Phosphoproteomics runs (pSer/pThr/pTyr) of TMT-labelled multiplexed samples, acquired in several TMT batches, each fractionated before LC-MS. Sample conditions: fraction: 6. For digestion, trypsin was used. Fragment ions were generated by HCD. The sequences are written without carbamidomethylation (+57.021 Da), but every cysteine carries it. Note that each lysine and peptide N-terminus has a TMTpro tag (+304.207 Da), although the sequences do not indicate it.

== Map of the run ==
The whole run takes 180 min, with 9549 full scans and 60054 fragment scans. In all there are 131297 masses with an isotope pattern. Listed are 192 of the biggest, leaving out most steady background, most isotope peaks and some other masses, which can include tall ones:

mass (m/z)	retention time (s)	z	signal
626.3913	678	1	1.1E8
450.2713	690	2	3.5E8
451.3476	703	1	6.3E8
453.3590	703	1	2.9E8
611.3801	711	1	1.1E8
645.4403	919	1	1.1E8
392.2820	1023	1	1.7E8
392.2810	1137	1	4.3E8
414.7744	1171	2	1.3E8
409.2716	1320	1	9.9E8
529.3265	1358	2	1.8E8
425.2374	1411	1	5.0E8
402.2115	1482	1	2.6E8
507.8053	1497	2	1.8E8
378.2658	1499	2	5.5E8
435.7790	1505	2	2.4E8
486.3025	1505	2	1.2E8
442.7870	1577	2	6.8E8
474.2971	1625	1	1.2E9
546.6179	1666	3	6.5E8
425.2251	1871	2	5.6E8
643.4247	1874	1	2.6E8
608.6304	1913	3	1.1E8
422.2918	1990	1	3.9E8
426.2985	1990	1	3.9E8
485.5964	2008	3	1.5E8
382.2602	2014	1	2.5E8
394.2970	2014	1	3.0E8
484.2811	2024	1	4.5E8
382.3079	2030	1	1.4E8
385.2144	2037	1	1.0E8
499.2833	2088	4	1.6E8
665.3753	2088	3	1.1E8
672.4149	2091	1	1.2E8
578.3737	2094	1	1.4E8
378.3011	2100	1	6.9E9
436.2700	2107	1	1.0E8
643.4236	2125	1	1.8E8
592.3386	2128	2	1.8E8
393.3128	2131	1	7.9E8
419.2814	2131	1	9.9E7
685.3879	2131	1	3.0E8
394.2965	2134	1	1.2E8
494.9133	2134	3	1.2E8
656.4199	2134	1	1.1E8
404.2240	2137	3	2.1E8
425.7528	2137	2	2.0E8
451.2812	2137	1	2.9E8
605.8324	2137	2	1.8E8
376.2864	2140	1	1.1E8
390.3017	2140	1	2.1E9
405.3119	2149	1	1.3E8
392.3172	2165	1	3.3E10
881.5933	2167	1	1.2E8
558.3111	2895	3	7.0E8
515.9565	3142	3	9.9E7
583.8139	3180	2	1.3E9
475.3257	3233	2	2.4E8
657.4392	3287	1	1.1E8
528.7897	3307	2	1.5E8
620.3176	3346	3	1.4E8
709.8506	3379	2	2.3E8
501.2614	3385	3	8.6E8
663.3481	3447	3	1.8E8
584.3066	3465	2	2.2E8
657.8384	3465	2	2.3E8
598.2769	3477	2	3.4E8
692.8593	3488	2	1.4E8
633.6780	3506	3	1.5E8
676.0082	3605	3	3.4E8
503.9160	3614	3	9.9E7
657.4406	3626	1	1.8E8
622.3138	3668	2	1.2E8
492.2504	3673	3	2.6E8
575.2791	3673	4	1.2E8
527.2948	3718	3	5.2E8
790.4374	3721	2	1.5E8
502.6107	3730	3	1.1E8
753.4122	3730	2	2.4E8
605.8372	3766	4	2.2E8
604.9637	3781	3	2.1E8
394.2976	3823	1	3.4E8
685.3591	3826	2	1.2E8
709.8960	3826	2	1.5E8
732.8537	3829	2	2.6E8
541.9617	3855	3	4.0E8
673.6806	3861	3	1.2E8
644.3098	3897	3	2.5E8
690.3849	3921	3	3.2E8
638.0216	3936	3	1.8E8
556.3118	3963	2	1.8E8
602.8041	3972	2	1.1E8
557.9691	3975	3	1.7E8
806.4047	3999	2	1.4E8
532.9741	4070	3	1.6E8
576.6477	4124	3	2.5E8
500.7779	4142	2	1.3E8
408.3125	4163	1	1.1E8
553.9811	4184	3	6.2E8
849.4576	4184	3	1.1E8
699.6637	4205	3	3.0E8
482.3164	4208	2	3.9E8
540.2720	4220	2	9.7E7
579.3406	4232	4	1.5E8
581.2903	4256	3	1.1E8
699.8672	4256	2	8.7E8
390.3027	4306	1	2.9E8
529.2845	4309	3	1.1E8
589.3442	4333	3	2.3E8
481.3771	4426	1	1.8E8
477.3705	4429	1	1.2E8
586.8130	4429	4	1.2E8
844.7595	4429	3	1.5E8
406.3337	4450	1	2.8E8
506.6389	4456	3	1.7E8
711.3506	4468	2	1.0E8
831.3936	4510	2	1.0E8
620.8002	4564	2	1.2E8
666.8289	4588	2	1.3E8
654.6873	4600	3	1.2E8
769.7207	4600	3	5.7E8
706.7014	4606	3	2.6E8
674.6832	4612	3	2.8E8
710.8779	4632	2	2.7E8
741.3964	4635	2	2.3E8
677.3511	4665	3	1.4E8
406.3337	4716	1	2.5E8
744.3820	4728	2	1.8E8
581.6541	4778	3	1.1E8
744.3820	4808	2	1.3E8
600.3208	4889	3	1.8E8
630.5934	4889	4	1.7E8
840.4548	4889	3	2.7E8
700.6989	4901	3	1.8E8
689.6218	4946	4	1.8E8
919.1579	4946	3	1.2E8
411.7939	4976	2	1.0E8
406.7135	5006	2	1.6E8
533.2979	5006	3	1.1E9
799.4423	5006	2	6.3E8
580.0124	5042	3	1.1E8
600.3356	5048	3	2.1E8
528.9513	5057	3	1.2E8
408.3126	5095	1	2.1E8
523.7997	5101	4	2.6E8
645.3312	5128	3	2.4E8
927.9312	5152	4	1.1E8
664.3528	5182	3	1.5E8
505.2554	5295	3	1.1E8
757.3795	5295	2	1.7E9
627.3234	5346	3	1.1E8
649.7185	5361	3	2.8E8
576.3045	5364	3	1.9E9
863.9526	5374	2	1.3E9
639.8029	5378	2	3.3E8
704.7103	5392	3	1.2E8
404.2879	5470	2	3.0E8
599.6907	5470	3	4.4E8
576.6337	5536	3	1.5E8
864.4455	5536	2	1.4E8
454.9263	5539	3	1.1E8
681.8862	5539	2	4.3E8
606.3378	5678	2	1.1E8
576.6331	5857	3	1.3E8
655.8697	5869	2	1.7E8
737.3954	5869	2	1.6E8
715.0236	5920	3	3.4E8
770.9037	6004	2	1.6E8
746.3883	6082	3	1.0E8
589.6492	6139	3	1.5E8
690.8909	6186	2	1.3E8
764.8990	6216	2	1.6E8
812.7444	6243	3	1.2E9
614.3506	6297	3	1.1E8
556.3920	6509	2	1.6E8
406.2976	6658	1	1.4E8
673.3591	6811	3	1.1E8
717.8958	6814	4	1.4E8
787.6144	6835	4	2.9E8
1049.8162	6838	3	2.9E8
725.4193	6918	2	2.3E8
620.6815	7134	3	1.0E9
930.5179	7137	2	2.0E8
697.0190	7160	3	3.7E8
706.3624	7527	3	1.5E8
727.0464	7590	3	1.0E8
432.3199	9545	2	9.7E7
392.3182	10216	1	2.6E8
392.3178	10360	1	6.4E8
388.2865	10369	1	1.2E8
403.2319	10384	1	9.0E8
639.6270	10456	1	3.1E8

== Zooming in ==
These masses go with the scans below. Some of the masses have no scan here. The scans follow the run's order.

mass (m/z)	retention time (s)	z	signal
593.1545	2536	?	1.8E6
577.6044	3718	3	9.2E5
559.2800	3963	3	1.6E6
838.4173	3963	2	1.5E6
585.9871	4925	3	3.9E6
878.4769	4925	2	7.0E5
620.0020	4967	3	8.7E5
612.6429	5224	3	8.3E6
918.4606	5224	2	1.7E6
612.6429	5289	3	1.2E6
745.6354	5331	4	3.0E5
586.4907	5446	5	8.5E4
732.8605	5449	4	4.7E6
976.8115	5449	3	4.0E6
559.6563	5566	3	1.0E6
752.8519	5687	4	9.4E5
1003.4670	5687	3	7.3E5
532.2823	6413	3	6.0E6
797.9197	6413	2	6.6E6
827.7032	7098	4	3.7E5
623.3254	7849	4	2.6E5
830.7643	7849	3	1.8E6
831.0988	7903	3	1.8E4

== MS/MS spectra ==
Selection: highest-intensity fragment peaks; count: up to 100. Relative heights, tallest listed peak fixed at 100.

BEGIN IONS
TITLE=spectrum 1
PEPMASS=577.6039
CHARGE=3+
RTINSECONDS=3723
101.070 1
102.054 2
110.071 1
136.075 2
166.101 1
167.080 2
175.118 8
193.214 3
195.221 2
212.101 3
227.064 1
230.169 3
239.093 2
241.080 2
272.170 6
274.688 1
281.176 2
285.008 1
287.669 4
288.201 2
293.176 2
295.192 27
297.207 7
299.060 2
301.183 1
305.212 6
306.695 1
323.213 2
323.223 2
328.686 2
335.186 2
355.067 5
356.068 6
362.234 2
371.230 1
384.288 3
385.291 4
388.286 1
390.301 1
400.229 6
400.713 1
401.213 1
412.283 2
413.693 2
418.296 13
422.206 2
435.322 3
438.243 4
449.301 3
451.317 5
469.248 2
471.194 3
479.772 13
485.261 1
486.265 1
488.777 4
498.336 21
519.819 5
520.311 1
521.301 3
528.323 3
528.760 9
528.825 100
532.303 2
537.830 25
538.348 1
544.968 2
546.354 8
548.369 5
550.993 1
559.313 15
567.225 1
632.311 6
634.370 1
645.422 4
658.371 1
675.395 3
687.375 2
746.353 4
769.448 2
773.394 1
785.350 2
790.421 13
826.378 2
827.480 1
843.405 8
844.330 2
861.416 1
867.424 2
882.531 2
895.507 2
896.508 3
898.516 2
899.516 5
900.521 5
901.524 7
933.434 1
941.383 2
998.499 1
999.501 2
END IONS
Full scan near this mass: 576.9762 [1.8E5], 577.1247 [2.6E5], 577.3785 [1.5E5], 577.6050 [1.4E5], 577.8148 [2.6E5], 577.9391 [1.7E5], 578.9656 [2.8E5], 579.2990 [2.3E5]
Candidate: LQEDPNYS(+79.97)PQR, 98%
Fragment matches: imm(Q) at 101.070 | imm(E) at 102.054 | imm(Y) at 136.075 | y1 at 175.118 | intact tag at 305.212 | a1 at 390.301 | y3 at 400.229 | b1 at 418.296 | y7-H3PO4^2 at 422.206 | y4-H3PO4 at 469.248 | y7^2 at 471.194 | b2 at 546.354 | y4 at 567.225 | y5-H3PO4 at 632.311 | b3-NH3 at 658.371 | b3 at 675.395 | y6-H3PO4 at 746.353 | b4-NH3 at 773.394 | b4 at 790.421 | y7-H3PO4 at 843.405 | y6 at 844.330 | y7 at 941.383

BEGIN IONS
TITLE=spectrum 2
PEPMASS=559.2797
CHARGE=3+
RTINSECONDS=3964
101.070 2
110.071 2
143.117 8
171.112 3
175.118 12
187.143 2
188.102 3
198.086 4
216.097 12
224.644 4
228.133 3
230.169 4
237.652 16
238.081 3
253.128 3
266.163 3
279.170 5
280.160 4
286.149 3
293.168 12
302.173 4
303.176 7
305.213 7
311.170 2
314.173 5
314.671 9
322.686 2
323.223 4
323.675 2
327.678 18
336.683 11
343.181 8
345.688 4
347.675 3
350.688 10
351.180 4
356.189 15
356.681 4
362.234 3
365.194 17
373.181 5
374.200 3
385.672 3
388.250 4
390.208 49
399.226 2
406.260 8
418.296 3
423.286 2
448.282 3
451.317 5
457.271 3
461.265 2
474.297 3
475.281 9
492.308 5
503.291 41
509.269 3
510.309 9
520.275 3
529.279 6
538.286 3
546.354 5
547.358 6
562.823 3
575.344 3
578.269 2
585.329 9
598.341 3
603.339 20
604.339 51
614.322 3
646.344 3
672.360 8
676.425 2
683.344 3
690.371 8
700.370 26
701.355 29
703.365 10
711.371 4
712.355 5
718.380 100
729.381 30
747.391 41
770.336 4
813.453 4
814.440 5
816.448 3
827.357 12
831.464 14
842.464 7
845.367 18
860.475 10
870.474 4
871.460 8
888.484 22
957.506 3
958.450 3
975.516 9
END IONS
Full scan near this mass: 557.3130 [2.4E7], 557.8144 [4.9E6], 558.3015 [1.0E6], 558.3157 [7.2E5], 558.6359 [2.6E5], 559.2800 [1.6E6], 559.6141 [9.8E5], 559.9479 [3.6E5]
Candidate: TS(+79.97)QSGLNTLSQR, 90% / T(+79.97)SQSGLNTLSQR, 5%
The site of the modification is ambiguous.
Fragment matches (first sequence): imm(Q) at 101.070 | internal GL-CO at 143.117 | internal GL at 171.112 | y1 at 175.118 | internal QS-CO at 188.102 | internal QS-H2O at 198.086 | internal QS at 216.097 | internal LN at 228.133 | y2-NH3 at 286.149 | y2 at 303.176 | intact tag at 305.213 | y6-H2O^2 at 350.688 | y6-NH3^2 at 351.180 | y3-NH3 at 373.181 | y3 at 390.208 | b1 at 406.260 | b2-H3PO4 at 475.281 | y4 at 503.291 | b3-H3PO4 at 603.339 | y5 at 604.339 | b4-H3PO4 at 690.371 | y6-H2O at 700.370 | y6-NH3 at 701.355 | y6 at 718.380 | b5-H3PO4 at 747.391 | b4-H2O at 770.336 | y7-H2O at 813.453 | y7-NH3 at 814.440 | b5-H2O at 827.357 | y7 at 831.464 | b5 at 845.367 | b6-H3PO4 at 860.475 | y8-H2O at 870.474 | y8-NH3 at 871.460 | y8 at 888.484 | y9-H2O at 957.506 | b6 at 958.450 | y9 at 975.516

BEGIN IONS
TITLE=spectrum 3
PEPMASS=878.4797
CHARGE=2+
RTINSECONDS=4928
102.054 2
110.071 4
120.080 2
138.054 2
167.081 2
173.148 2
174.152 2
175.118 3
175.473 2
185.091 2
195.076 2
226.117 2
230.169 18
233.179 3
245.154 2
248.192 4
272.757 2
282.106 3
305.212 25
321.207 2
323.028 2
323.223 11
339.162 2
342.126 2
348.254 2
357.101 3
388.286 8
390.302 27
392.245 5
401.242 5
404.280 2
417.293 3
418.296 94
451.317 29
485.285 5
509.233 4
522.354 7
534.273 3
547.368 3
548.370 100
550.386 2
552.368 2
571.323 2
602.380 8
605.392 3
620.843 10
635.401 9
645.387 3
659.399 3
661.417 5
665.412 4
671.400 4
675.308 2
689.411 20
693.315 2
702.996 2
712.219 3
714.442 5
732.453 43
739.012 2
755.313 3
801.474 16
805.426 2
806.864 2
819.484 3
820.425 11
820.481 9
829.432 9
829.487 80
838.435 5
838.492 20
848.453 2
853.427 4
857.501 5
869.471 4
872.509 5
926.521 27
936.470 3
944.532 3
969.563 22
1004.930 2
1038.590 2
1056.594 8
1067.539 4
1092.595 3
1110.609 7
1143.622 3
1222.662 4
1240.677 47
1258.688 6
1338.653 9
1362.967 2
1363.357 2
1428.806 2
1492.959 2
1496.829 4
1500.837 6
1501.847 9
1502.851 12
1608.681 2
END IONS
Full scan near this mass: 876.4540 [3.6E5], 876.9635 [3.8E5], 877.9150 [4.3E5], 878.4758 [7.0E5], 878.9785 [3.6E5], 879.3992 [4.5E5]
Candidate: LPSSPAS(+79.97)PSPK, 99%
Fragment matches: internal PS-H2O at 167.081 | internal PS at 185.091 | intact tag at 305.212 | a1 at 390.302 | y5-H3PO4^2 at 401.242 | b1 at 418.296 | y1 at 451.317 | y7-H3PO4^2 at 485.285 | y7^2 at 534.273 | y2 at 548.370 | b3 at 602.380 | y10-H3PO4^2 at 620.843 | y3 at 635.401 | a4 at 661.417 | b4-H2O at 671.400 | b4 at 689.411 | y4-H2O at 714.442 | y4 at 732.453 | y5-H3PO4 at 801.474 | p-H3PO4^2 at 829.487 | b6 at 857.501 | p-H2O^2 at 869.471 | y6-H3PO4 at 872.509 | b7-H3PO4 at 926.521 | y7-H3PO4 at 969.563 | y8-H3PO4 at 1056.594 | y7 at 1067.539 | b9-H3PO4 at 1110.609 | y9-H3PO4 at 1143.622 | y10-H3PO4 at 1240.677 | y10 at 1338.653

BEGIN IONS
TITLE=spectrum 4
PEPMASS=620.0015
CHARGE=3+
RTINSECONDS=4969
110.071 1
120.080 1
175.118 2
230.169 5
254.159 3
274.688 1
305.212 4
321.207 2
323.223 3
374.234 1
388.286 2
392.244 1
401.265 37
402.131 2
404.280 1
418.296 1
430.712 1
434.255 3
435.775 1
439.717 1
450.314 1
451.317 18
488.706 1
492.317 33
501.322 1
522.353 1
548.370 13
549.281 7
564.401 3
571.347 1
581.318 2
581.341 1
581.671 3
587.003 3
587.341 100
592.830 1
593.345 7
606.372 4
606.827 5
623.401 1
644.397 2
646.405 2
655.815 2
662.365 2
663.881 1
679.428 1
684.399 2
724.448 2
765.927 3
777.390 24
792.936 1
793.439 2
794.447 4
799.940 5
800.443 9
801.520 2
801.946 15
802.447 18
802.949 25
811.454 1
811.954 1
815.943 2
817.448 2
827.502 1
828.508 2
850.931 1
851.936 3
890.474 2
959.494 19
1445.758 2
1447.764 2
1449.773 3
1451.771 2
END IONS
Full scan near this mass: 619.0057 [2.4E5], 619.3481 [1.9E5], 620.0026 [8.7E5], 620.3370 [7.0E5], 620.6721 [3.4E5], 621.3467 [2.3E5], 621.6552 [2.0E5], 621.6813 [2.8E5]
Candidate: EDLDLS(+79.97)PRPK, 99%
Fragment matches: internal PR at 254.159 | y2^2 at 274.688 | intact tag at 305.212 | y4^2 at 401.265 | b1 at 434.255 | y5-H3PO4^2 at 435.775 | y1 at 451.317 | y6-H3PO4^2 at 492.317 | y2 at 548.370 | b2 at 549.281 | p-H3PO4^3 at 587.341 | y8-H3PO4^2 at 606.372 | b8-H3PO4^2 at 606.827 | b8^2 at 655.815 | b3 at 662.365 | y9-H3PO4^2 at 663.881 | b4 at 777.390 | y4 at 801.520 | b5 at 890.474 | b6-H3PO4 at 959.494

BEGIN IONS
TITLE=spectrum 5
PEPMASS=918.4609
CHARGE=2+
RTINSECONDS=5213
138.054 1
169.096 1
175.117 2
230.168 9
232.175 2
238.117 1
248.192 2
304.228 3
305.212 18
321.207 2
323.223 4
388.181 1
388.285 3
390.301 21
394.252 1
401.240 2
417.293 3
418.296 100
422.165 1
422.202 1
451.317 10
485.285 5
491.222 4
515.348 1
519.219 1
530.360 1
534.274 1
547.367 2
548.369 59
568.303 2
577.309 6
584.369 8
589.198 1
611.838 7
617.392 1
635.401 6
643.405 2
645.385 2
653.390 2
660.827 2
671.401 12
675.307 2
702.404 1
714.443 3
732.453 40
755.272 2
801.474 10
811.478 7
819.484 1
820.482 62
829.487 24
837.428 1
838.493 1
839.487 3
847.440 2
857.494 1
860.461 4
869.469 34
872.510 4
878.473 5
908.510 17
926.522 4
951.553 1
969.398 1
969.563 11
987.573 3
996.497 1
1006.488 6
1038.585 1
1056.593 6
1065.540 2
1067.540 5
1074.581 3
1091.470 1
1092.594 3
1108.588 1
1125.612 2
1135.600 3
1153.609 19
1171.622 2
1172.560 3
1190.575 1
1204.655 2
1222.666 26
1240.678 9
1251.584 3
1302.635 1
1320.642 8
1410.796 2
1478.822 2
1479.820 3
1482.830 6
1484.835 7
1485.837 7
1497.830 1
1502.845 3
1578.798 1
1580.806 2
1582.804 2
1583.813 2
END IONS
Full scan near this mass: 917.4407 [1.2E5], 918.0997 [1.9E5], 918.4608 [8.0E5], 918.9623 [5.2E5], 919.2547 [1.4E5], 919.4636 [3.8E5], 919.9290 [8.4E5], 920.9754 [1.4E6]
Relative to scan 3, the neutral mass is about 79.96 Da heavier. Shared peaks include that scan's b1, y1, y2, y3, y4, y7 and y7^2.
Candidate: LPS(+79.97)SPAS(+79.97)PSPK, 95% / LPSS(+79.97)PAS(+79.97)PSPK, 5%
The site of the modification is ambiguous.
Fragment matches (first sequence): internal PA at 169.096 | intact tag at 305.212 | a1 at 390.301 | y5-H3PO4^2 at 401.240 | b1 at 418.296 | y1 at 451.317 | y7-H3PO4^2 at 485.285 | b2 at 515.348 | y2-H2O at 530.360 | y7^2 at 534.274 | y2 at 548.369 | b3-H3PO4 at 584.369 | y3-H2O at 617.392 | y3 at 635.401 | y10-H3PO4^2 at 660.827 | b4-H3PO4 at 671.401 | y4-H2O at 714.443 | y4 at 732.453 | y5-H3PO4 at 801.474 | b6-H3PO4 at 839.487 | p-H3PO4^2 at 869.469 | y6-H3PO4 at 872.510 | y7-H3PO4 at 969.563 | b7-H3PO4 at 1006.488 | y8-H3PO4 at 1056.593 | y7 at 1067.540 | b9-H3PO4 at 1190.575 | y10-H3PO4 at 1320.642

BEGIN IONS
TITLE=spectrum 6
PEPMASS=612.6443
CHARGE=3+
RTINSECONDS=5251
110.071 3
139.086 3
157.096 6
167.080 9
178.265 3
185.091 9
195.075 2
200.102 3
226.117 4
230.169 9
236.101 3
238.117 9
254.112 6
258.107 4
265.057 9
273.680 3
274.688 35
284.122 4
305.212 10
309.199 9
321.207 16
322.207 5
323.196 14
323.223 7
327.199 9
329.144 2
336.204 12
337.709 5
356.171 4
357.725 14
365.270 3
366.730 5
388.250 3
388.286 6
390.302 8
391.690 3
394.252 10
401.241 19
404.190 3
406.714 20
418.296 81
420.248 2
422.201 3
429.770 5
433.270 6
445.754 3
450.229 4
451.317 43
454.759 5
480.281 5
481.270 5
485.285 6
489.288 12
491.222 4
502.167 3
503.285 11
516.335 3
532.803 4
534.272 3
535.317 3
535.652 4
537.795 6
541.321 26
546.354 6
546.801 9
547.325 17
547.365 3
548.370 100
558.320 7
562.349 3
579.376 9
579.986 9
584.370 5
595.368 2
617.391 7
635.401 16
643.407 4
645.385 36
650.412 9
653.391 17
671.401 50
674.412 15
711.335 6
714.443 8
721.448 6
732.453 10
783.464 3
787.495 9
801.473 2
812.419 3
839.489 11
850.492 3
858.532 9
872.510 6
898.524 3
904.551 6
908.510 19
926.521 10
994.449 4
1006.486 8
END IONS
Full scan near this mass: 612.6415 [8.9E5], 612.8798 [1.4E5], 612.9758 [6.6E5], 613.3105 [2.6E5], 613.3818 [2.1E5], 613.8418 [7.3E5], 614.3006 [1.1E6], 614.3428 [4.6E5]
Same neutral mass as scan 5, at another charge. A modification may sit on another residue here, which would move the fragments between the two sites. Recurring here: scan 5's b1, y1, y2 and y7^2.
Candidate: LPSS(+79.97)PASPS(+79.97)PK, 70% / LPS(+79.97)SPASPS(+79.97)PK, 20%
The site of the modification is ambiguous.
Fragment matches (first sequence): internal PS-CO at 157.096 | internal PS-H2O at 167.080 | internal PS at 185.091 | internal S(+79.97)P at 265.057 | y2^2 at 274.688 | intact tag at 305.212 | y3-H3PO4^2 at 309.199 | y4-H3PO4^2 at 357.725 | a1 at 390.302 | y5-H3PO4^2 at 401.241 | y4^2 at 406.714 | b1 at 418.296 | y5^2 at 450.229 | y1 at 451.317 | y7-H3PO4^2 at 485.285 | y7^2 at 534.272 | y2 at 548.370 | p-H3PO4^3 at 579.986 | b3-H2O at 584.370 | y3-H3PO4 at 617.391 | b4-H3PO4 at 671.401 | y4-H3PO4 at 714.443 | y5-H3PO4 at 801.473 | y4 at 812.419 | b6-H3PO4 at 839.489 | y6-H3PO4 at 872.510 | b7-H3PO4 at 926.521 | b7-H2O at 1006.486

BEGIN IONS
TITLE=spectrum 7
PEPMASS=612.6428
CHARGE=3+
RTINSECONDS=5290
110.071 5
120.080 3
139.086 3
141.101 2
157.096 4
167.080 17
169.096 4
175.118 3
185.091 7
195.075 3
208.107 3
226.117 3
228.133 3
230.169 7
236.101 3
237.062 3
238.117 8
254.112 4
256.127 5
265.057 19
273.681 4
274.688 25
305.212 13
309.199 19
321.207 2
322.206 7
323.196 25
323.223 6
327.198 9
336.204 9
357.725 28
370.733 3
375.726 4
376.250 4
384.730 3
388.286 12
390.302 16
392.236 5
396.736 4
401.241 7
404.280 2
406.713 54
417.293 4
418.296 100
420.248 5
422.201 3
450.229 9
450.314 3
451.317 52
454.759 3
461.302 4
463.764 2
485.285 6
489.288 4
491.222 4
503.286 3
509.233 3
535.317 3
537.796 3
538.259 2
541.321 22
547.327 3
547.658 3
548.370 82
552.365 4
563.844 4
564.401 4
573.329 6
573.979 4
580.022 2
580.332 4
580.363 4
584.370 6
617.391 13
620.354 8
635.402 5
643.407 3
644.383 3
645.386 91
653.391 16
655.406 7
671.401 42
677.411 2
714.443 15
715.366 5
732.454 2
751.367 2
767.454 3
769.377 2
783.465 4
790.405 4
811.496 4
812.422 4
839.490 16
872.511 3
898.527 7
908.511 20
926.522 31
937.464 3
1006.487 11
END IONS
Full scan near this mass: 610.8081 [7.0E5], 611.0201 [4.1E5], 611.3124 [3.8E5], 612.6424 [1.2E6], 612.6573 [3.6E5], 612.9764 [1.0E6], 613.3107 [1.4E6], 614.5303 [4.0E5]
Same neutral mass as scan 5, in a different charge state. A modification may sit on another residue here, which would move the fragments between the two sites. The peaks in common include that scan's b1, y1 and y2.
Candidate: LPSS(+79.97)PASPS(+79.97)PK, 55% / LPS(+79.97)SPASPS(+79.97)PK, 45%
The site of the modification is ambiguous.
Fragment matches (first sequence): internal PA-CO at 141.101 | internal PS-CO at 157.096 | internal PS-H2O at 167.080 | internal PA at 169.096 | internal PS at 185.091 | internal S(+79.97)P-CO at 237.062 | internal PAS-H2O at 238.117 | internal PAS at 256.127 | internal S(+79.97)P at 265.057 | y2^2 at 274.688 | intact tag at 305.212 | y3-H3PO4^2 at 309.199 | y4-H3PO4^2 at 357.725 | a1 at 390.302 | y5-H3PO4^2 at 401.241 | y4^2 at 406.713 | b1 at 418.296 | y5^2 at 450.229 | y1 at 451.317 | y7-H3PO4^2 at 485.285 | y2 at 548.370 | b3-H2O at 584.370 | y3-H3PO4 at 617.391 | b4-H3PO4 at 671.401 | y4-H3PO4 at 714.443 | y3 at 715.366 | b4-H2O at 751.367 | b4 at 769.377 | y4 at 812.422 | b6-H3PO4 at 839.490 | y6-H3PO4 at 872.511 | b7-H3PO4 at 926.522 | b6 at 937.464 | b7-H2O at 1006.487

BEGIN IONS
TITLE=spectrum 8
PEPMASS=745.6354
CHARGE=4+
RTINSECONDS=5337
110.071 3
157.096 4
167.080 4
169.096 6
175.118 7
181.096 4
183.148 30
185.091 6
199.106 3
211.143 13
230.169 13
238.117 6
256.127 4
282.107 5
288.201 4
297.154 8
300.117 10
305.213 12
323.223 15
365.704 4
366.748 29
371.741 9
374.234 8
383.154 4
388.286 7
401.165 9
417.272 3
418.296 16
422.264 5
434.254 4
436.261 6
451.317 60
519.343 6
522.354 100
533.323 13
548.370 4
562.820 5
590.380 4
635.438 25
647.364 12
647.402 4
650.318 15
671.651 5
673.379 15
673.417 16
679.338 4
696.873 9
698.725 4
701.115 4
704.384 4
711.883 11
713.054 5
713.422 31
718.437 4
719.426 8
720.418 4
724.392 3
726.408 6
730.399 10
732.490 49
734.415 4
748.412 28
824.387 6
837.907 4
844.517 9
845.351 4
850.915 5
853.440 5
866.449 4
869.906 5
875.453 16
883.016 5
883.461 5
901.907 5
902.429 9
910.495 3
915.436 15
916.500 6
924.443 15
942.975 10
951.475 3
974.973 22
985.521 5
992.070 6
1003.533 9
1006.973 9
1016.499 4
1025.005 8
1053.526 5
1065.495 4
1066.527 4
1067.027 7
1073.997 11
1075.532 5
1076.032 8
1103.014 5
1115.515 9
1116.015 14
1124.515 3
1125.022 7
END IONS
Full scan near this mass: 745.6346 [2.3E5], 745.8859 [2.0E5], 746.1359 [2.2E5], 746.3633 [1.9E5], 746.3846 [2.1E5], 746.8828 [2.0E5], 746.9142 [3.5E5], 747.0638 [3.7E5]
Candidate: LDNTPASPPRS(+79.97)PTEPSDTPIAK, 80% / LDNTPASPPRSPT(+79.97)EPSDTPIAK, 10% / LDNTPAS(+79.97)PPRSPTEPSDTPIAK, 5%
The site of the modification is ambiguous.
Fragment matches (first sequence): internal SP-CO at 157.096 | internal SP-H2O at 167.080 | internal PA at 169.096 | internal TP-H2O at 181.096 | internal PI-CO at 183.148 | internal SP at 185.091 | internal TP at 199.106 | internal PI at 211.143 | internal PAS-H2O at 238.117 | internal PAS at 256.127 | internal PSD-H2O at 282.107 | internal PSD at 300.117 | intact tag at 305.213 | y4^2 at 366.748 | internal PSDT at 401.165 | y5^2 at 417.272 | b1 at 418.296 | y1 at 451.317 | y2 at 522.354 | b2 at 533.323 | y3 at 635.438 | b3 at 647.364 | b11-H3PO4^2 at 711.883 | a4 at 720.418 | y11^2 at 730.399 | y4 at 732.490 | b4 at 748.412 | b13-H2O^2 at 850.915 | b14-H3PO4^2 at 875.453 | b14-H2O^2 at 915.436 | b6 at 916.500 | b14^2 at 924.443 | b7-H2O at 985.521 | b7 at 1003.533 | b17-H3PO4^2 at 1025.005 | b17^2 at 1073.997 | b18-H3PO4^2 at 1075.532 | b18-H3PO4^2 M+1 at 1076.032 | b18-H2O^2 at 1115.515 | b18-NH3^2 at 1116.015 | b18^2 at 1124.515 | b18^2 M+1 at 1125.022

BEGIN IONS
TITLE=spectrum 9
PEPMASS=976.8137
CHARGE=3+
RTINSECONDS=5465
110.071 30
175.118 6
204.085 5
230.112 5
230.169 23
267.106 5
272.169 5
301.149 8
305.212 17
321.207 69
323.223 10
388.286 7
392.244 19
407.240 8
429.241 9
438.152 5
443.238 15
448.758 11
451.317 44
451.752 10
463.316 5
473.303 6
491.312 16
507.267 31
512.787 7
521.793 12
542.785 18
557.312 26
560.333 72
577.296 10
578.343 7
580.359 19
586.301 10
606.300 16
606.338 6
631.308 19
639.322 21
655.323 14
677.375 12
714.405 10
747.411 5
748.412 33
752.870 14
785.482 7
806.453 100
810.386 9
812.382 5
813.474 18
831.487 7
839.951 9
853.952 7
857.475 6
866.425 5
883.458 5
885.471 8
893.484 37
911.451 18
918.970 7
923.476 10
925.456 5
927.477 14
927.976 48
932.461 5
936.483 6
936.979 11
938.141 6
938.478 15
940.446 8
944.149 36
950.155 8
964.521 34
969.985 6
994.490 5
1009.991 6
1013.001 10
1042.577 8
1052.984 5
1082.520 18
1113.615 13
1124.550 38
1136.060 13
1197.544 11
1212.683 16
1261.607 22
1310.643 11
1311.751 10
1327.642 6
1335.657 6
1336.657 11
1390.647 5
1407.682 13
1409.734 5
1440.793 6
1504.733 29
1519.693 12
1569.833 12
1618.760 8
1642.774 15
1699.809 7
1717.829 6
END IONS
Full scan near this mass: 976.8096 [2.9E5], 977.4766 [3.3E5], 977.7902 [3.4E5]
Candidate: SVS(+79.97)PGVTQAVVEEHCASPEEK, 98%
Fragment matches: imm(H) at 110.071 | internal TQ at 230.112 | internal EH at 267.106 | internal TQA at 301.149 | intact tag at 305.212 | b1 at 392.244 | y1 at 451.317 | a2 at 463.316 | b2-H2O at 473.303 | b2 at 491.312 | b3-H3PO4 at 560.333 | y2 at 580.359 | y8^2 at 631.308 | b5-H3PO4 at 714.405 | y4 at 806.453 | b5 at 812.382 | b6-H3PO4 at 813.474 | b14-H3PO4^2 at 853.952 | a6 at 883.458 | y5 at 893.484 | b6 at 911.451 | p-H3PO4^3 at 944.149 | y6 at 964.521 | b7-H2O at 994.490 | b17-H3PO4^2 at 1013.001 | b8-H3PO4 at 1042.577 | b17-H2O^2 at 1052.984 | b9-H3PO4 at 1113.615 | y7 at 1124.550 | y18^2 at 1136.060 | b10-H3PO4 at 1212.683 | y8 at 1261.607 | b11-H3PO4 at 1311.751 | y9 at 1390.647 | b11 at 1409.734 | b12-H3PO4 at 1440.793 | y10 at 1519.693 | b13-H3PO4 at 1569.833 | y11 at 1618.760 | y12-H2O at 1699.809 | y12 at 1717.829

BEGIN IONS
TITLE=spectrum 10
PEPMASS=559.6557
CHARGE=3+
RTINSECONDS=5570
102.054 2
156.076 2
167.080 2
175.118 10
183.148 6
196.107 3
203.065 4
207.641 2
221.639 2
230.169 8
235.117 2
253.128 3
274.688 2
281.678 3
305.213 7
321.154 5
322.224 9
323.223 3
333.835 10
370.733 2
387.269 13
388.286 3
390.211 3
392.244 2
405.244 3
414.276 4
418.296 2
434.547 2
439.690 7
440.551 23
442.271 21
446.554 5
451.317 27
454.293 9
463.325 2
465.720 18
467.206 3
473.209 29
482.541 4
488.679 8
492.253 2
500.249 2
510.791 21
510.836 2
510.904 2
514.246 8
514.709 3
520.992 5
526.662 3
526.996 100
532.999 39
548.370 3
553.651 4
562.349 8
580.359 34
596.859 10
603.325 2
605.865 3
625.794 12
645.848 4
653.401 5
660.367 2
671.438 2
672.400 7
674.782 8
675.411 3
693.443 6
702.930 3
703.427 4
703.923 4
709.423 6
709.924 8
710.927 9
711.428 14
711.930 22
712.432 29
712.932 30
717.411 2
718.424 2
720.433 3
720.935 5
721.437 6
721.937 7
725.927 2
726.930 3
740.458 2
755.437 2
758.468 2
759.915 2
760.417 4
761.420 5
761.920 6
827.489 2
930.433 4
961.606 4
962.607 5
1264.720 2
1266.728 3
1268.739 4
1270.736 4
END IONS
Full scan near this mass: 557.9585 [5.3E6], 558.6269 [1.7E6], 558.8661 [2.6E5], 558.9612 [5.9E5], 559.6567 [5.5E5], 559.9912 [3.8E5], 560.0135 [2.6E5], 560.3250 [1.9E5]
Candidate: SKT(+79.97)LGDLVR, 85%
Fragment matches: y1 at 175.118 | intact tag at 305.213 | y3 at 387.269 | b1 at 392.244 | b3-H3PO4^2 at 454.293 | b4-H3PO4^2 at 510.836 | p-H3PO4^3 at 526.996 | p-H2O^3 at 553.651 | b6-H3PO4^2 at 596.859 | b6^2 at 645.848 | b7-H3PO4^2 at 653.401 | y6 at 672.400 | b8-H3PO4^2 at 702.930 | b8-H3PO4^2 M+1 at 703.427 | b8-H3PO4^2 M+2 at 703.923 | y7-H3PO4 at 755.437

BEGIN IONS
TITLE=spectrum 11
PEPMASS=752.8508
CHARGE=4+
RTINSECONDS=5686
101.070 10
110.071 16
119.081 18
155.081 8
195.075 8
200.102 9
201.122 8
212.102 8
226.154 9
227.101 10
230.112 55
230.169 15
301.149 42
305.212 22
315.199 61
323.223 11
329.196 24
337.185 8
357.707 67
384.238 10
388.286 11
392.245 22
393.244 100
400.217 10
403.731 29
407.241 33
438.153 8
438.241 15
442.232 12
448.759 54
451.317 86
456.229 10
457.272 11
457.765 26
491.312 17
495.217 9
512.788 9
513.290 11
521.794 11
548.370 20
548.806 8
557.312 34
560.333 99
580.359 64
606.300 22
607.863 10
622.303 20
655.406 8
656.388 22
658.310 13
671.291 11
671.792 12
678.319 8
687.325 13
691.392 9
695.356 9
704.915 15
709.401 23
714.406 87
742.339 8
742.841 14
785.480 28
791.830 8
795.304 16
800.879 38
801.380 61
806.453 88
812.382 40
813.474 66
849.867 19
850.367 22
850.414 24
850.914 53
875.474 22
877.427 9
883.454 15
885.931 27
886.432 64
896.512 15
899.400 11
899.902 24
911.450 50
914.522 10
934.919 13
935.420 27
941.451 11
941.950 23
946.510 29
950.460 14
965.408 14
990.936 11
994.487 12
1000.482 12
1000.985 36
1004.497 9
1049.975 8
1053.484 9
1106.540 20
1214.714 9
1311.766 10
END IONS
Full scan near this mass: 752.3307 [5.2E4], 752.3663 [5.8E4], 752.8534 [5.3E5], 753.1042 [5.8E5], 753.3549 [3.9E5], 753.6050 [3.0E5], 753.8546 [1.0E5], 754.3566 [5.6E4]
Relative to scan 9, this peptide measures about 79.95 Da heavier. The peaks in common include that scan's b1, b2, b5, b6, y1, y2 and y4. Moved by the same mass, divided by the ion's charge: scan 9's y8^2 to 671.291.
Candidate: SVS(+79.97)PGVTQAVVEEHCAS(+79.97)PEEK, 99%
Fragment matches: imm(Q) at 101.070 | imm(H) at 110.071 | internal PG at 155.081 | internal QA at 200.102 | internal VT at 201.122 | internal TQ-H2O at 212.102 | internal PE at 227.101 | internal TQ at 230.112 | internal TQA at 301.149 | intact tag at 305.212 | b1 at 392.245 | internal VTQA at 400.217 | y4^2 at 403.731 | y5-H3PO4^2 at 438.241 | y1 at 451.317 | b2 at 491.312 | internal VEEH at 495.217 | b3-H3PO4 at 560.333 | y2 at 580.359 | y8-H3PO4^2 at 622.303 | b3 at 658.310 | y8^2 at 671.291 | y8^2 M+1 at 671.792 | y3-H2O at 691.392 | y3 at 709.401 | b5-H3PO4 at 714.406 | y11-H3PO4^2 at 800.879 | y11-H3PO4^2 M+1 at 801.380 | y4 at 806.453 | b5 at 812.382 | b6-H3PO4 at 813.474 | y11^2 at 849.867 | y11^2 M+1 at 850.367 | y12-H3PO4^2 at 850.414 | y5-H3PO4 at 875.474 | a6 at 883.454 | y13-H3PO4^2 at 885.931 | y12^2 at 899.400 | y12^2 M+1 at 899.902 | b6 at 911.450 | b7-H3PO4 at 914.522 | y13^2 at 934.919 | y13^2 M+1 at 935.420 | y6-H3PO4 at 946.510 | b7-H2O at 994.487 | y15-H3PO4^2 at 1000.482 | y7-H3PO4 at 1106.540

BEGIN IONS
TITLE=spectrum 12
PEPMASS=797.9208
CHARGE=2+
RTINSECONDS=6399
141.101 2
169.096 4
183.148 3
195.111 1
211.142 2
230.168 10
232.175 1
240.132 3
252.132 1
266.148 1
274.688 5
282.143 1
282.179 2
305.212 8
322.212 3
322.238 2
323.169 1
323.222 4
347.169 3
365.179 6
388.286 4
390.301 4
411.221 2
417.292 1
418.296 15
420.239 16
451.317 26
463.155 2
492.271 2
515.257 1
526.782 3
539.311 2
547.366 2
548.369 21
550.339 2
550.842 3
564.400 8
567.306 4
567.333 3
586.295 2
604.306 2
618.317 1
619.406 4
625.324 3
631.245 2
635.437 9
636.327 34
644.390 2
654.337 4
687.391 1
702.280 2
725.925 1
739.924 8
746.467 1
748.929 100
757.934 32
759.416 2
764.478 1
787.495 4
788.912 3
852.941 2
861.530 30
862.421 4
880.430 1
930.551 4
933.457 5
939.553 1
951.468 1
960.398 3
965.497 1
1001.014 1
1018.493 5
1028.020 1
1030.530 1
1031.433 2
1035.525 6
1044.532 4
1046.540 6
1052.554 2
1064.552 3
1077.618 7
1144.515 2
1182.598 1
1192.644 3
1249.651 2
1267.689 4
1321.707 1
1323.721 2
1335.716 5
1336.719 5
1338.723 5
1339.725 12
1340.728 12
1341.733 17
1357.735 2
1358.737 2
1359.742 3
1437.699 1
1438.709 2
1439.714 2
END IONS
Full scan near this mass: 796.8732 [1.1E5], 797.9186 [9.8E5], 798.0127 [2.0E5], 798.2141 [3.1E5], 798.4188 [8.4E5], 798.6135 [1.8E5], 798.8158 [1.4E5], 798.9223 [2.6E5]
Candidate: DFS(+79.97)PEALK, 99%
Fragment matches: intact tag at 305.212 | internal PEAL at 411.221 | b1 at 420.239 | y1 at 451.317 | a2 at 539.311 | y2 at 564.400 | b2 at 567.306 | y3 at 635.437 | b3-H3PO4 at 636.327 | y4-H2O at 746.467 | p-H3PO4^2 at 748.929 | y4 at 764.478 | p-H2O^2 at 788.912 | y5 at 861.530 | b5-H3PO4 at 862.421 | y6-H3PO4 at 930.551 | b6-H3PO4 at 933.457 | b5 at 960.398 | b6 at 1031.433 | b7-H3PO4 at 1046.540 | y7-H3PO4 at 1077.618 | b7 at 1144.515

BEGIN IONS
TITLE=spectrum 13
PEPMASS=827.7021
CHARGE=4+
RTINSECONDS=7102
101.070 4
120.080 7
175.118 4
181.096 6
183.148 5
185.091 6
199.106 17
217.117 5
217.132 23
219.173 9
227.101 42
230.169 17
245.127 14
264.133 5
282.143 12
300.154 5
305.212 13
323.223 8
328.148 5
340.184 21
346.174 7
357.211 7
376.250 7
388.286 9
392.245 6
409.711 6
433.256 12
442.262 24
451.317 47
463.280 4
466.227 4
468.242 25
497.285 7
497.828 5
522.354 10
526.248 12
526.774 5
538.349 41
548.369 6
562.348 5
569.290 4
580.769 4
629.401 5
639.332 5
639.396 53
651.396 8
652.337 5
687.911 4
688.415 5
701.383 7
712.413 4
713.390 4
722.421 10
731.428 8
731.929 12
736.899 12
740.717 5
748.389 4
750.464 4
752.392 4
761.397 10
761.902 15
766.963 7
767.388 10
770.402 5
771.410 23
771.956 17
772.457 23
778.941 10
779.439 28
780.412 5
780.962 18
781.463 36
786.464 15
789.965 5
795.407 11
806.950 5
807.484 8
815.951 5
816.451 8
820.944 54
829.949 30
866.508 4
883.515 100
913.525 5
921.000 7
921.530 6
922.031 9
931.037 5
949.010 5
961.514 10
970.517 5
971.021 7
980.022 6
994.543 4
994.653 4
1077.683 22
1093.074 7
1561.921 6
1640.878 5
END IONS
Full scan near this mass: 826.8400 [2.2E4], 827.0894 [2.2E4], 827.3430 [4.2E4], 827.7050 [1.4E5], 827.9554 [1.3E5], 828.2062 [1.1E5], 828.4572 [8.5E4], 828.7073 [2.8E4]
Candidate: SAVKT(+79.97)PEASVPTTPELQPFTSK, 98%
Fragment matches: imm(Q) at 101.070 | imm(F) at 120.080 | internal PT-H2O at 181.096 | internal PT at 199.106 | internal PF-CO at 217.132 | internal PE at 227.101 | internal PF at 245.127 | internal PTT-H2O at 282.143 | internal PTT at 300.154 | intact tag at 305.212 | internal TPE at 328.148 | internal PEL at 340.184 | internal PFT at 346.174 | b1 at 392.245 | y5-H2O^2 at 433.256 | y5^2 at 442.262 | y1 at 451.317 | b2 at 463.280 | internal PELQ at 468.242 | y6-H2O^2 at 497.285 | b4^2 at 497.828 | internal PTTPE at 526.248 | y2 at 538.349 | b3 at 562.348 | internal PTTPEL at 639.332 | y3 at 639.396 | b8-H3PO4^2 at 687.911 | b8-H3PO4^2 M+1 at 688.415 | b7^2 at 701.383 | internal VKT(+79.97) at 713.390 | b9-H3PO4^2 at 731.428 | b9-H3PO4^2 M+1 at 731.929 | b8^2 at 736.899 | b9-H2O^2 at 771.410 | b9^2 at 780.412 | b10-H3PO4^2 at 780.962 | y4 at 786.464 | y12-H2O^2 at 816.451 | b10-H2O^2 at 820.944 | b10^2 at 829.949 | y5 at 883.515 | b13-H2O^2 at 970.517 | b13-H2O^2 M+1 at 971.021 | y6-NH3 at 994.543 | b4 at 994.653 | b5-H3PO4 at 1077.683 | b10-H2O at 1640.878

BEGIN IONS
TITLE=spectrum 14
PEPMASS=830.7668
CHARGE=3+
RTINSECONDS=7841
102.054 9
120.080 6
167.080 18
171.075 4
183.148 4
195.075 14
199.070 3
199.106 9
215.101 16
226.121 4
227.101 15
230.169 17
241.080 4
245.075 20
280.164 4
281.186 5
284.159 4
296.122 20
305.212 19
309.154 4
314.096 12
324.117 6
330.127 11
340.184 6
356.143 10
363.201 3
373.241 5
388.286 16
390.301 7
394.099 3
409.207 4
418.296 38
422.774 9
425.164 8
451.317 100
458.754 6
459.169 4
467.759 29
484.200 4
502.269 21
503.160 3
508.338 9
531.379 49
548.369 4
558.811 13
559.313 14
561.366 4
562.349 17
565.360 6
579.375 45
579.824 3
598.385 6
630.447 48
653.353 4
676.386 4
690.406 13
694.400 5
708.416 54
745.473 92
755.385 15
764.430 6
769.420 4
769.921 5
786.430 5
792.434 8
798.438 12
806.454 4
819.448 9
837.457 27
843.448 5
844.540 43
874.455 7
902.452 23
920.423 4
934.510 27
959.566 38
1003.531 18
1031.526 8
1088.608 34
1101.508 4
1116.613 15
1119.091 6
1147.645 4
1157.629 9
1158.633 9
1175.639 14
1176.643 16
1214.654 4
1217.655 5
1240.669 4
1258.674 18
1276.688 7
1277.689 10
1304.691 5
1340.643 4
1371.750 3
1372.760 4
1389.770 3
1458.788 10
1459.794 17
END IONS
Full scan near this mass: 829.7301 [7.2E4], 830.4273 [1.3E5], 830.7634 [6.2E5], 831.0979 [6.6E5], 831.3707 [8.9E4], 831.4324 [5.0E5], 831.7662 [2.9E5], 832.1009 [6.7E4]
Candidate: LLVDVDESTLS(+79.97)PEEQK, 99%
Fragment matches: imm(E) at 102.054 | internal PE-CO at 199.106 | internal VD at 215.101 | internal PE at 227.101 | internal DE at 245.075 | intact tag at 305.212 | internal DVD at 330.127 | internal PEE at 356.143 | a1 at 390.301 | internal S(+79.97)PE at 394.099 | b1 at 418.296 | y1 at 451.317 | y5-H2O^2 at 458.754 | internal DVDE at 459.169 | y5^2 at 467.759 | internal PEEQ at 484.200 | y6-H3PO4^2 at 502.269 | b2 at 531.379 | y7-H3PO4^2 at 558.811 | y7-H3PO4^2 M+1 at 559.313 | y2-H2O at 561.366 | y2-NH3 at 562.349 | y2 at 579.375 | b3 at 630.447 | y3-H2O at 690.406 | y3 at 708.416 | b4 at 745.473 | y4-H2O at 819.448 | y4 at 837.457 | b5 at 844.540 | y5 at 934.510 | b6 at 959.566 | y6-H3PO4 at 1003.531 | b7 at 1088.608 | y6 at 1101.508 | y7-H3PO4 at 1116.613 | a8 at 1147.645 | b8-H2O at 1157.629 | b8-H2O M+1 at 1158.633 | b8 at 1175.639 | b8 M+1 at 1176.643 | y8-H3PO4 at 1217.655 | b9-H2O at 1258.674 | b9 at 1276.688 | b9 M+1 at 1277.689 | y9-H3PO4 at 1304.691 | b10-H2O at 1371.750 | b10-H2O M+1 at 1372.760 | b10 at 1389.770 | b11-H3PO4 at 1458.788 | b11-H3PO4 M+1 at 1459.794

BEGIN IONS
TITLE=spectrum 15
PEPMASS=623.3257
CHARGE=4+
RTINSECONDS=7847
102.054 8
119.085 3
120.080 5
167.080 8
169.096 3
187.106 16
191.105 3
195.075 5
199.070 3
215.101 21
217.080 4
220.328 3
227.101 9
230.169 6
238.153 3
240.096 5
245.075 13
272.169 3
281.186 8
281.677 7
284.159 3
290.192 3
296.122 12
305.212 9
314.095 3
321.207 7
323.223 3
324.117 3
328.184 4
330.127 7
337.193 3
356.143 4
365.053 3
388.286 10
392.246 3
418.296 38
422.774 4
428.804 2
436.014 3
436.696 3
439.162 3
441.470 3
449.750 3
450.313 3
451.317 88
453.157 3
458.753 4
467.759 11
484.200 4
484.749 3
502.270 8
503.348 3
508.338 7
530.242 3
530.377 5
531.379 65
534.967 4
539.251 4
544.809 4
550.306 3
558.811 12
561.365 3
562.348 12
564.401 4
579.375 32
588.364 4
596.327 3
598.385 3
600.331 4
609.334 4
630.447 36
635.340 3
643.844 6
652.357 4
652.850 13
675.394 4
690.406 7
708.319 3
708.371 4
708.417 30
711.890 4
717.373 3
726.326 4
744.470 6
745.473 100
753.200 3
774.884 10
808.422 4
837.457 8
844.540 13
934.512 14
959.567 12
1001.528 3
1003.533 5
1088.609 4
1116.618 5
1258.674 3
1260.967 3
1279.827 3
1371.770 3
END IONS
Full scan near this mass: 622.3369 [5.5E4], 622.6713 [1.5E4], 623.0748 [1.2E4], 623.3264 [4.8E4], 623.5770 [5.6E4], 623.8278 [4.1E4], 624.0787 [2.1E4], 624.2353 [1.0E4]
Same neutral mass as scan 14, in a different charge state and at about the same time. The peaks in common include that scan's b6, b7, y1, y2, y3, y4, y5 and y5^2.
Candidate: LLVDVDESTLS(+79.97)PEEQK, 99%
Fragment matches: imm(E) at 102.054 | internal VD-CO at 187.106 | internal ES-H2O at 199.070 | internal VD at 215.101 | internal ES at 217.080 | internal PE at 227.101 | internal DE at 245.075 | y2-NH3^2 at 281.677 | y2^2 at 290.192 | intact tag at 305.212 | internal LVD at 328.184 | internal DVD at 330.127 | internal PEE at 356.143 | b1 at 418.296 | y1 at 451.317 | y5-H2O^2 at 458.753 | y5^2 at 467.759 | internal PEEQ at 484.200 | y6-H3PO4^2 at 502.270 | b2 at 531.379 | y7-H3PO4^2 at 558.811 | y2-H2O at 561.365 | y2-NH3 at 562.348 | y2 at 579.375 | y8-H3PO4^2 at 609.334 | b3 at 630.447 | y9-H3PO4^2 at 652.850 | y3-H2O at 690.406 | y3 at 708.417 | y10-H3PO4^2 at 717.373 | b4 at 745.473 | y11-H3PO4^2 at 774.884 | y4 at 837.457 | b5 at 844.540 | y5 at 934.512 | b6 at 959.567 | y6-H3PO4 at 1003.533 | b7 at 1088.609 | y7-H3PO4 at 1116.618 | b9-H2O at 1258.674 | b10-H2O at 1371.770

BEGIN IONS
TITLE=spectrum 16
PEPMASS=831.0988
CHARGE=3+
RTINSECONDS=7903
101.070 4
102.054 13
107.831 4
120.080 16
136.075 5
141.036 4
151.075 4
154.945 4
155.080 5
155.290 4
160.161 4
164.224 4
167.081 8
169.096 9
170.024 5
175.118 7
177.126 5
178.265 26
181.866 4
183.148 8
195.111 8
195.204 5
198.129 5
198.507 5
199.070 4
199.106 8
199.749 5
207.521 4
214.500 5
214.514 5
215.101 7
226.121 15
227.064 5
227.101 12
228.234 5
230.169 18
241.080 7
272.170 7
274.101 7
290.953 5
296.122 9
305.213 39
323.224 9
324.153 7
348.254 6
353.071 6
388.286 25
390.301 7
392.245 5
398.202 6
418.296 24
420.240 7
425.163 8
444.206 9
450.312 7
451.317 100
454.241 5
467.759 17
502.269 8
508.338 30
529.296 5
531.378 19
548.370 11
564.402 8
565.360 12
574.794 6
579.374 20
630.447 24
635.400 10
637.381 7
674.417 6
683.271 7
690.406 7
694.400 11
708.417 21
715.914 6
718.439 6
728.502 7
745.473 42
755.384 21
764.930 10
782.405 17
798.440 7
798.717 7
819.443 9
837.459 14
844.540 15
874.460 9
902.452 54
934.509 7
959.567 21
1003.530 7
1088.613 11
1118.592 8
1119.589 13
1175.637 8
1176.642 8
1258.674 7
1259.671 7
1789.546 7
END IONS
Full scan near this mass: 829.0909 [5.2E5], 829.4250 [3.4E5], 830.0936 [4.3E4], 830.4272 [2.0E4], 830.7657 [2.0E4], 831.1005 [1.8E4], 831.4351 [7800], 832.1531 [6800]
Candidate: LLVDVDESTLS(+79.97)PEEQK via the M+1 peak, 98%
Fragment matches: imm(Q) at 101.070 | imm(E) at 102.054 | intact tag at 305.213 | a1 at 390.301 | b1 at 418.296 | y1 at 451.317 | y5^2 at 467.759 | y6-H3PO4^2 at 502.269 | b2 at 531.378 | y2 at 579.374 | b3 at 630.447 | y3-H2O at 690.406 | y3 at 708.417 | b4 at 745.473 | y4-H2O at 819.443 | y4 at 837.459 | b5 at 844.540 | y5 at 934.509 | b6 at 959.567 | y6-H3PO4 at 1003.530 | b7 at 1088.613 | b8 at 1175.637 | b8 M+1 at 1176.642 | b9-H2O at 1258.674 | b9-H2O M+1 at 1259.671

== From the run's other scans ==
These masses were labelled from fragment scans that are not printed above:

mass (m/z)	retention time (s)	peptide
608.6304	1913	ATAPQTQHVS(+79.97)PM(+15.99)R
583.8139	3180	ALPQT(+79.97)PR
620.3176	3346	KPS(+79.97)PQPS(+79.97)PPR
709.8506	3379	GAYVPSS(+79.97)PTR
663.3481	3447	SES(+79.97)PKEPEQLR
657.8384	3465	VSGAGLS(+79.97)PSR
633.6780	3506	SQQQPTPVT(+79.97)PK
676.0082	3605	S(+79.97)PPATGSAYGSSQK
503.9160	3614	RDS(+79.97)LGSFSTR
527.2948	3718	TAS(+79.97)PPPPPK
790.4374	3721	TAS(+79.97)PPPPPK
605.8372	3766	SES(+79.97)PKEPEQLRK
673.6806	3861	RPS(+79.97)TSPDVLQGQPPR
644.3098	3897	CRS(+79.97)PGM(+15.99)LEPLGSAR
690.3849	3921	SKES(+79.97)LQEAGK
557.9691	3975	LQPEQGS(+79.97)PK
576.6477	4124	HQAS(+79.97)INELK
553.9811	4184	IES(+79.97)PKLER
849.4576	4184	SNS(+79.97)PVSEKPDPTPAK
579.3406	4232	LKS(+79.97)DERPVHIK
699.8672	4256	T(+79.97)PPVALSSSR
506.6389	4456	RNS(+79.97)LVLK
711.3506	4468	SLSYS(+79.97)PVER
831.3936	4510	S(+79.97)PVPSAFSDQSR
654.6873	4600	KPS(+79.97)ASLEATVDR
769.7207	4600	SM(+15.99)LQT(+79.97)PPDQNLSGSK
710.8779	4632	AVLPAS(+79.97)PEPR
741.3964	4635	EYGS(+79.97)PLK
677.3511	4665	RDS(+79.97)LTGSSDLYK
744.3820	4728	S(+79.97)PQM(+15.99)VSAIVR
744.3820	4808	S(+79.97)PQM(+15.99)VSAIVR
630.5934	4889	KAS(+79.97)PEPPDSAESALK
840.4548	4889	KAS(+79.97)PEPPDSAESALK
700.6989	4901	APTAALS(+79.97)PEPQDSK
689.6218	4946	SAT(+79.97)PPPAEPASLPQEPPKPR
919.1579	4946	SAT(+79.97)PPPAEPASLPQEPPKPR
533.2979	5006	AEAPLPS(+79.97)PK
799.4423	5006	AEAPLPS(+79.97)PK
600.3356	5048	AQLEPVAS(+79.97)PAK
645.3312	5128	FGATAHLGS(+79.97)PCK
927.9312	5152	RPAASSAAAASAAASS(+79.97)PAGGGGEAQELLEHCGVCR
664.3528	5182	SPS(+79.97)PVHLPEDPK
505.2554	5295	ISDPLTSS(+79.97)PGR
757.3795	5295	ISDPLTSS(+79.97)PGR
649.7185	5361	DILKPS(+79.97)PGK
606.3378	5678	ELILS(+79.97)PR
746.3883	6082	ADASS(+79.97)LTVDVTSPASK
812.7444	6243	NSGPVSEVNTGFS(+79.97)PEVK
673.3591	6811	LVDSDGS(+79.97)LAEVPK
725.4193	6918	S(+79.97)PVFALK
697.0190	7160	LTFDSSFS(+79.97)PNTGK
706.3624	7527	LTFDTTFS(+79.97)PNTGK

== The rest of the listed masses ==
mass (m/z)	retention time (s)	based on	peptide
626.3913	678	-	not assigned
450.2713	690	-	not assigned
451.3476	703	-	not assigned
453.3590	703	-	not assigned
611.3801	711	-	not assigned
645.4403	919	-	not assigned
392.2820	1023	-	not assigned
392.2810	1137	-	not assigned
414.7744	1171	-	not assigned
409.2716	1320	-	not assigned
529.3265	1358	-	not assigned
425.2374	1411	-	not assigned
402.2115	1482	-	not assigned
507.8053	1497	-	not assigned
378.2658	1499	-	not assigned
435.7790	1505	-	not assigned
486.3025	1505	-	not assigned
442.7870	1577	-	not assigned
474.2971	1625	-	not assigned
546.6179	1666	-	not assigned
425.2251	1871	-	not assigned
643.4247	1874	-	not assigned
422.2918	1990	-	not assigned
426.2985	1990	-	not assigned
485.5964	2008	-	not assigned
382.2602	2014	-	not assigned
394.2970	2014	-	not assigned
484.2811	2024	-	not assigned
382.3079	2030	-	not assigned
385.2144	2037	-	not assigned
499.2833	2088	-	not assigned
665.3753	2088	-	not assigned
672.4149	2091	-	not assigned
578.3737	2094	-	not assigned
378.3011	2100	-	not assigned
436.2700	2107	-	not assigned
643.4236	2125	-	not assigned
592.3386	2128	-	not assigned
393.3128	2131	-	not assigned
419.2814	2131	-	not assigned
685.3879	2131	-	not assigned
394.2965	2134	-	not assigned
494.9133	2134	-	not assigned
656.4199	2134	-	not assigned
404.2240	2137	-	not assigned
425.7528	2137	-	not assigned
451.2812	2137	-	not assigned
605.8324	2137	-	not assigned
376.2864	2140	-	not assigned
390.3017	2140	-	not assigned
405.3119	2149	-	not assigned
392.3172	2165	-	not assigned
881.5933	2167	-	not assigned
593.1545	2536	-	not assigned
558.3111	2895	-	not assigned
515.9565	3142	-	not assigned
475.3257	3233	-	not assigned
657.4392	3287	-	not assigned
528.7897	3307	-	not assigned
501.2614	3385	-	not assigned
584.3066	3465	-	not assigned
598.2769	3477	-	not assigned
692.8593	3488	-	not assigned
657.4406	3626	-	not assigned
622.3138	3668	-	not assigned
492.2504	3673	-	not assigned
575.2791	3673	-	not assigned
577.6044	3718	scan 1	LQEDPNYS(+79.97)PQR
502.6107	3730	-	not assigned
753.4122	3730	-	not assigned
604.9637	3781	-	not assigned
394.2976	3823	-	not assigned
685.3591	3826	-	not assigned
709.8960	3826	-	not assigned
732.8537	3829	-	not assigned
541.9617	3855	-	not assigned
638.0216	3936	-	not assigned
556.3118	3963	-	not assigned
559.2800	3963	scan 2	TS(+79.97)QSGLNTLSQR (site uncertain)
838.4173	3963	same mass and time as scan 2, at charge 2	TS(+79.97)QSGLNTLSQR (site uncertain)
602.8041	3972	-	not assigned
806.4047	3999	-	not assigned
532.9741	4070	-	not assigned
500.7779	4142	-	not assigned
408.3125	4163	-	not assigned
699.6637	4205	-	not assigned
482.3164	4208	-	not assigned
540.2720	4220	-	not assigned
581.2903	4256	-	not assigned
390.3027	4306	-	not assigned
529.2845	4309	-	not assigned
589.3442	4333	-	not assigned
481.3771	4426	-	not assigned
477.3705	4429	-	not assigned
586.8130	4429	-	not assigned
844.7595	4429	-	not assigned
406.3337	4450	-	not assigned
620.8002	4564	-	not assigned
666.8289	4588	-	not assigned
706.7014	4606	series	likely an ethoxylated polymer, one of a series with steps of C2H4O
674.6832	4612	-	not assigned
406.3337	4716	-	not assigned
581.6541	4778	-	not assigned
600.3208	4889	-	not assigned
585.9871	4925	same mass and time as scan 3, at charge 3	LPSSPAS(+79.97)PSPK
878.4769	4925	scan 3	LPSSPAS(+79.97)PSPK
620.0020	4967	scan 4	EDLDLS(+79.97)PRPK
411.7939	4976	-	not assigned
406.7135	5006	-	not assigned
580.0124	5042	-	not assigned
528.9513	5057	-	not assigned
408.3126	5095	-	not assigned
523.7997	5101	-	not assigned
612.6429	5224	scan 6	LPSS(+79.97)PASPS(+79.97)PK (site uncertain)
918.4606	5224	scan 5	LPS(+79.97)SPAS(+79.97)PSPK (site uncertain)
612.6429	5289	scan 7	LPSS(+79.97)PASPS(+79.97)PK (site uncertain)
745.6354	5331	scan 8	LDNTPASPPRS(+79.97)PTEPSDTPIAK (site uncertain)
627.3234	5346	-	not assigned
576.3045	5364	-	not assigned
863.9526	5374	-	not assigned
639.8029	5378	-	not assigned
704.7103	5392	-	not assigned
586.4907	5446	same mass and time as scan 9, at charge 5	SVS(+79.97)PGVTQAVVEEHCASPEEK
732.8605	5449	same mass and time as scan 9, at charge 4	SVS(+79.97)PGVTQAVVEEHCASPEEK
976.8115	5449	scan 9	SVS(+79.97)PGVTQAVVEEHCASPEEK
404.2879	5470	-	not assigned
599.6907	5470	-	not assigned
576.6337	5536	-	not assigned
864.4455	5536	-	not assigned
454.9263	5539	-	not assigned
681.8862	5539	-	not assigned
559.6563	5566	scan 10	SKT(+79.97)LGDLVR
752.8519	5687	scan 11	SVS(+79.97)PGVTQAVVEEHCAS(+79.97)PEEK
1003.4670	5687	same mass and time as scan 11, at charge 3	SVS(+79.97)PGVTQAVVEEHCAS(+79.97)PEEK
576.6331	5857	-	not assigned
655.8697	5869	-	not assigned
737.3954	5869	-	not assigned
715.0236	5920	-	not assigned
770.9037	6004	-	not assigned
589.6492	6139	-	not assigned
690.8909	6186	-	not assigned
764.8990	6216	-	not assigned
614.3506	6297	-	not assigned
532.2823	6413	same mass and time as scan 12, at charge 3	DFS(+79.97)PEALK
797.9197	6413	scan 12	DFS(+79.97)PEALK
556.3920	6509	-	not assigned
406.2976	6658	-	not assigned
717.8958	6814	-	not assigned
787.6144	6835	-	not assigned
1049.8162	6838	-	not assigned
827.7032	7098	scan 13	SAVKT(+79.97)PEASVPTTPELQPFTSK
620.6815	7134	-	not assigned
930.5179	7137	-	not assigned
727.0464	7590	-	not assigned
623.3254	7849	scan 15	LLVDVDESTLS(+79.97)PEEQK
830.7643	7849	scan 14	LLVDVDESTLS(+79.97)PEEQK
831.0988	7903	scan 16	LLVDVDESTLS(+79.97)PEEQK via the M+1 peak
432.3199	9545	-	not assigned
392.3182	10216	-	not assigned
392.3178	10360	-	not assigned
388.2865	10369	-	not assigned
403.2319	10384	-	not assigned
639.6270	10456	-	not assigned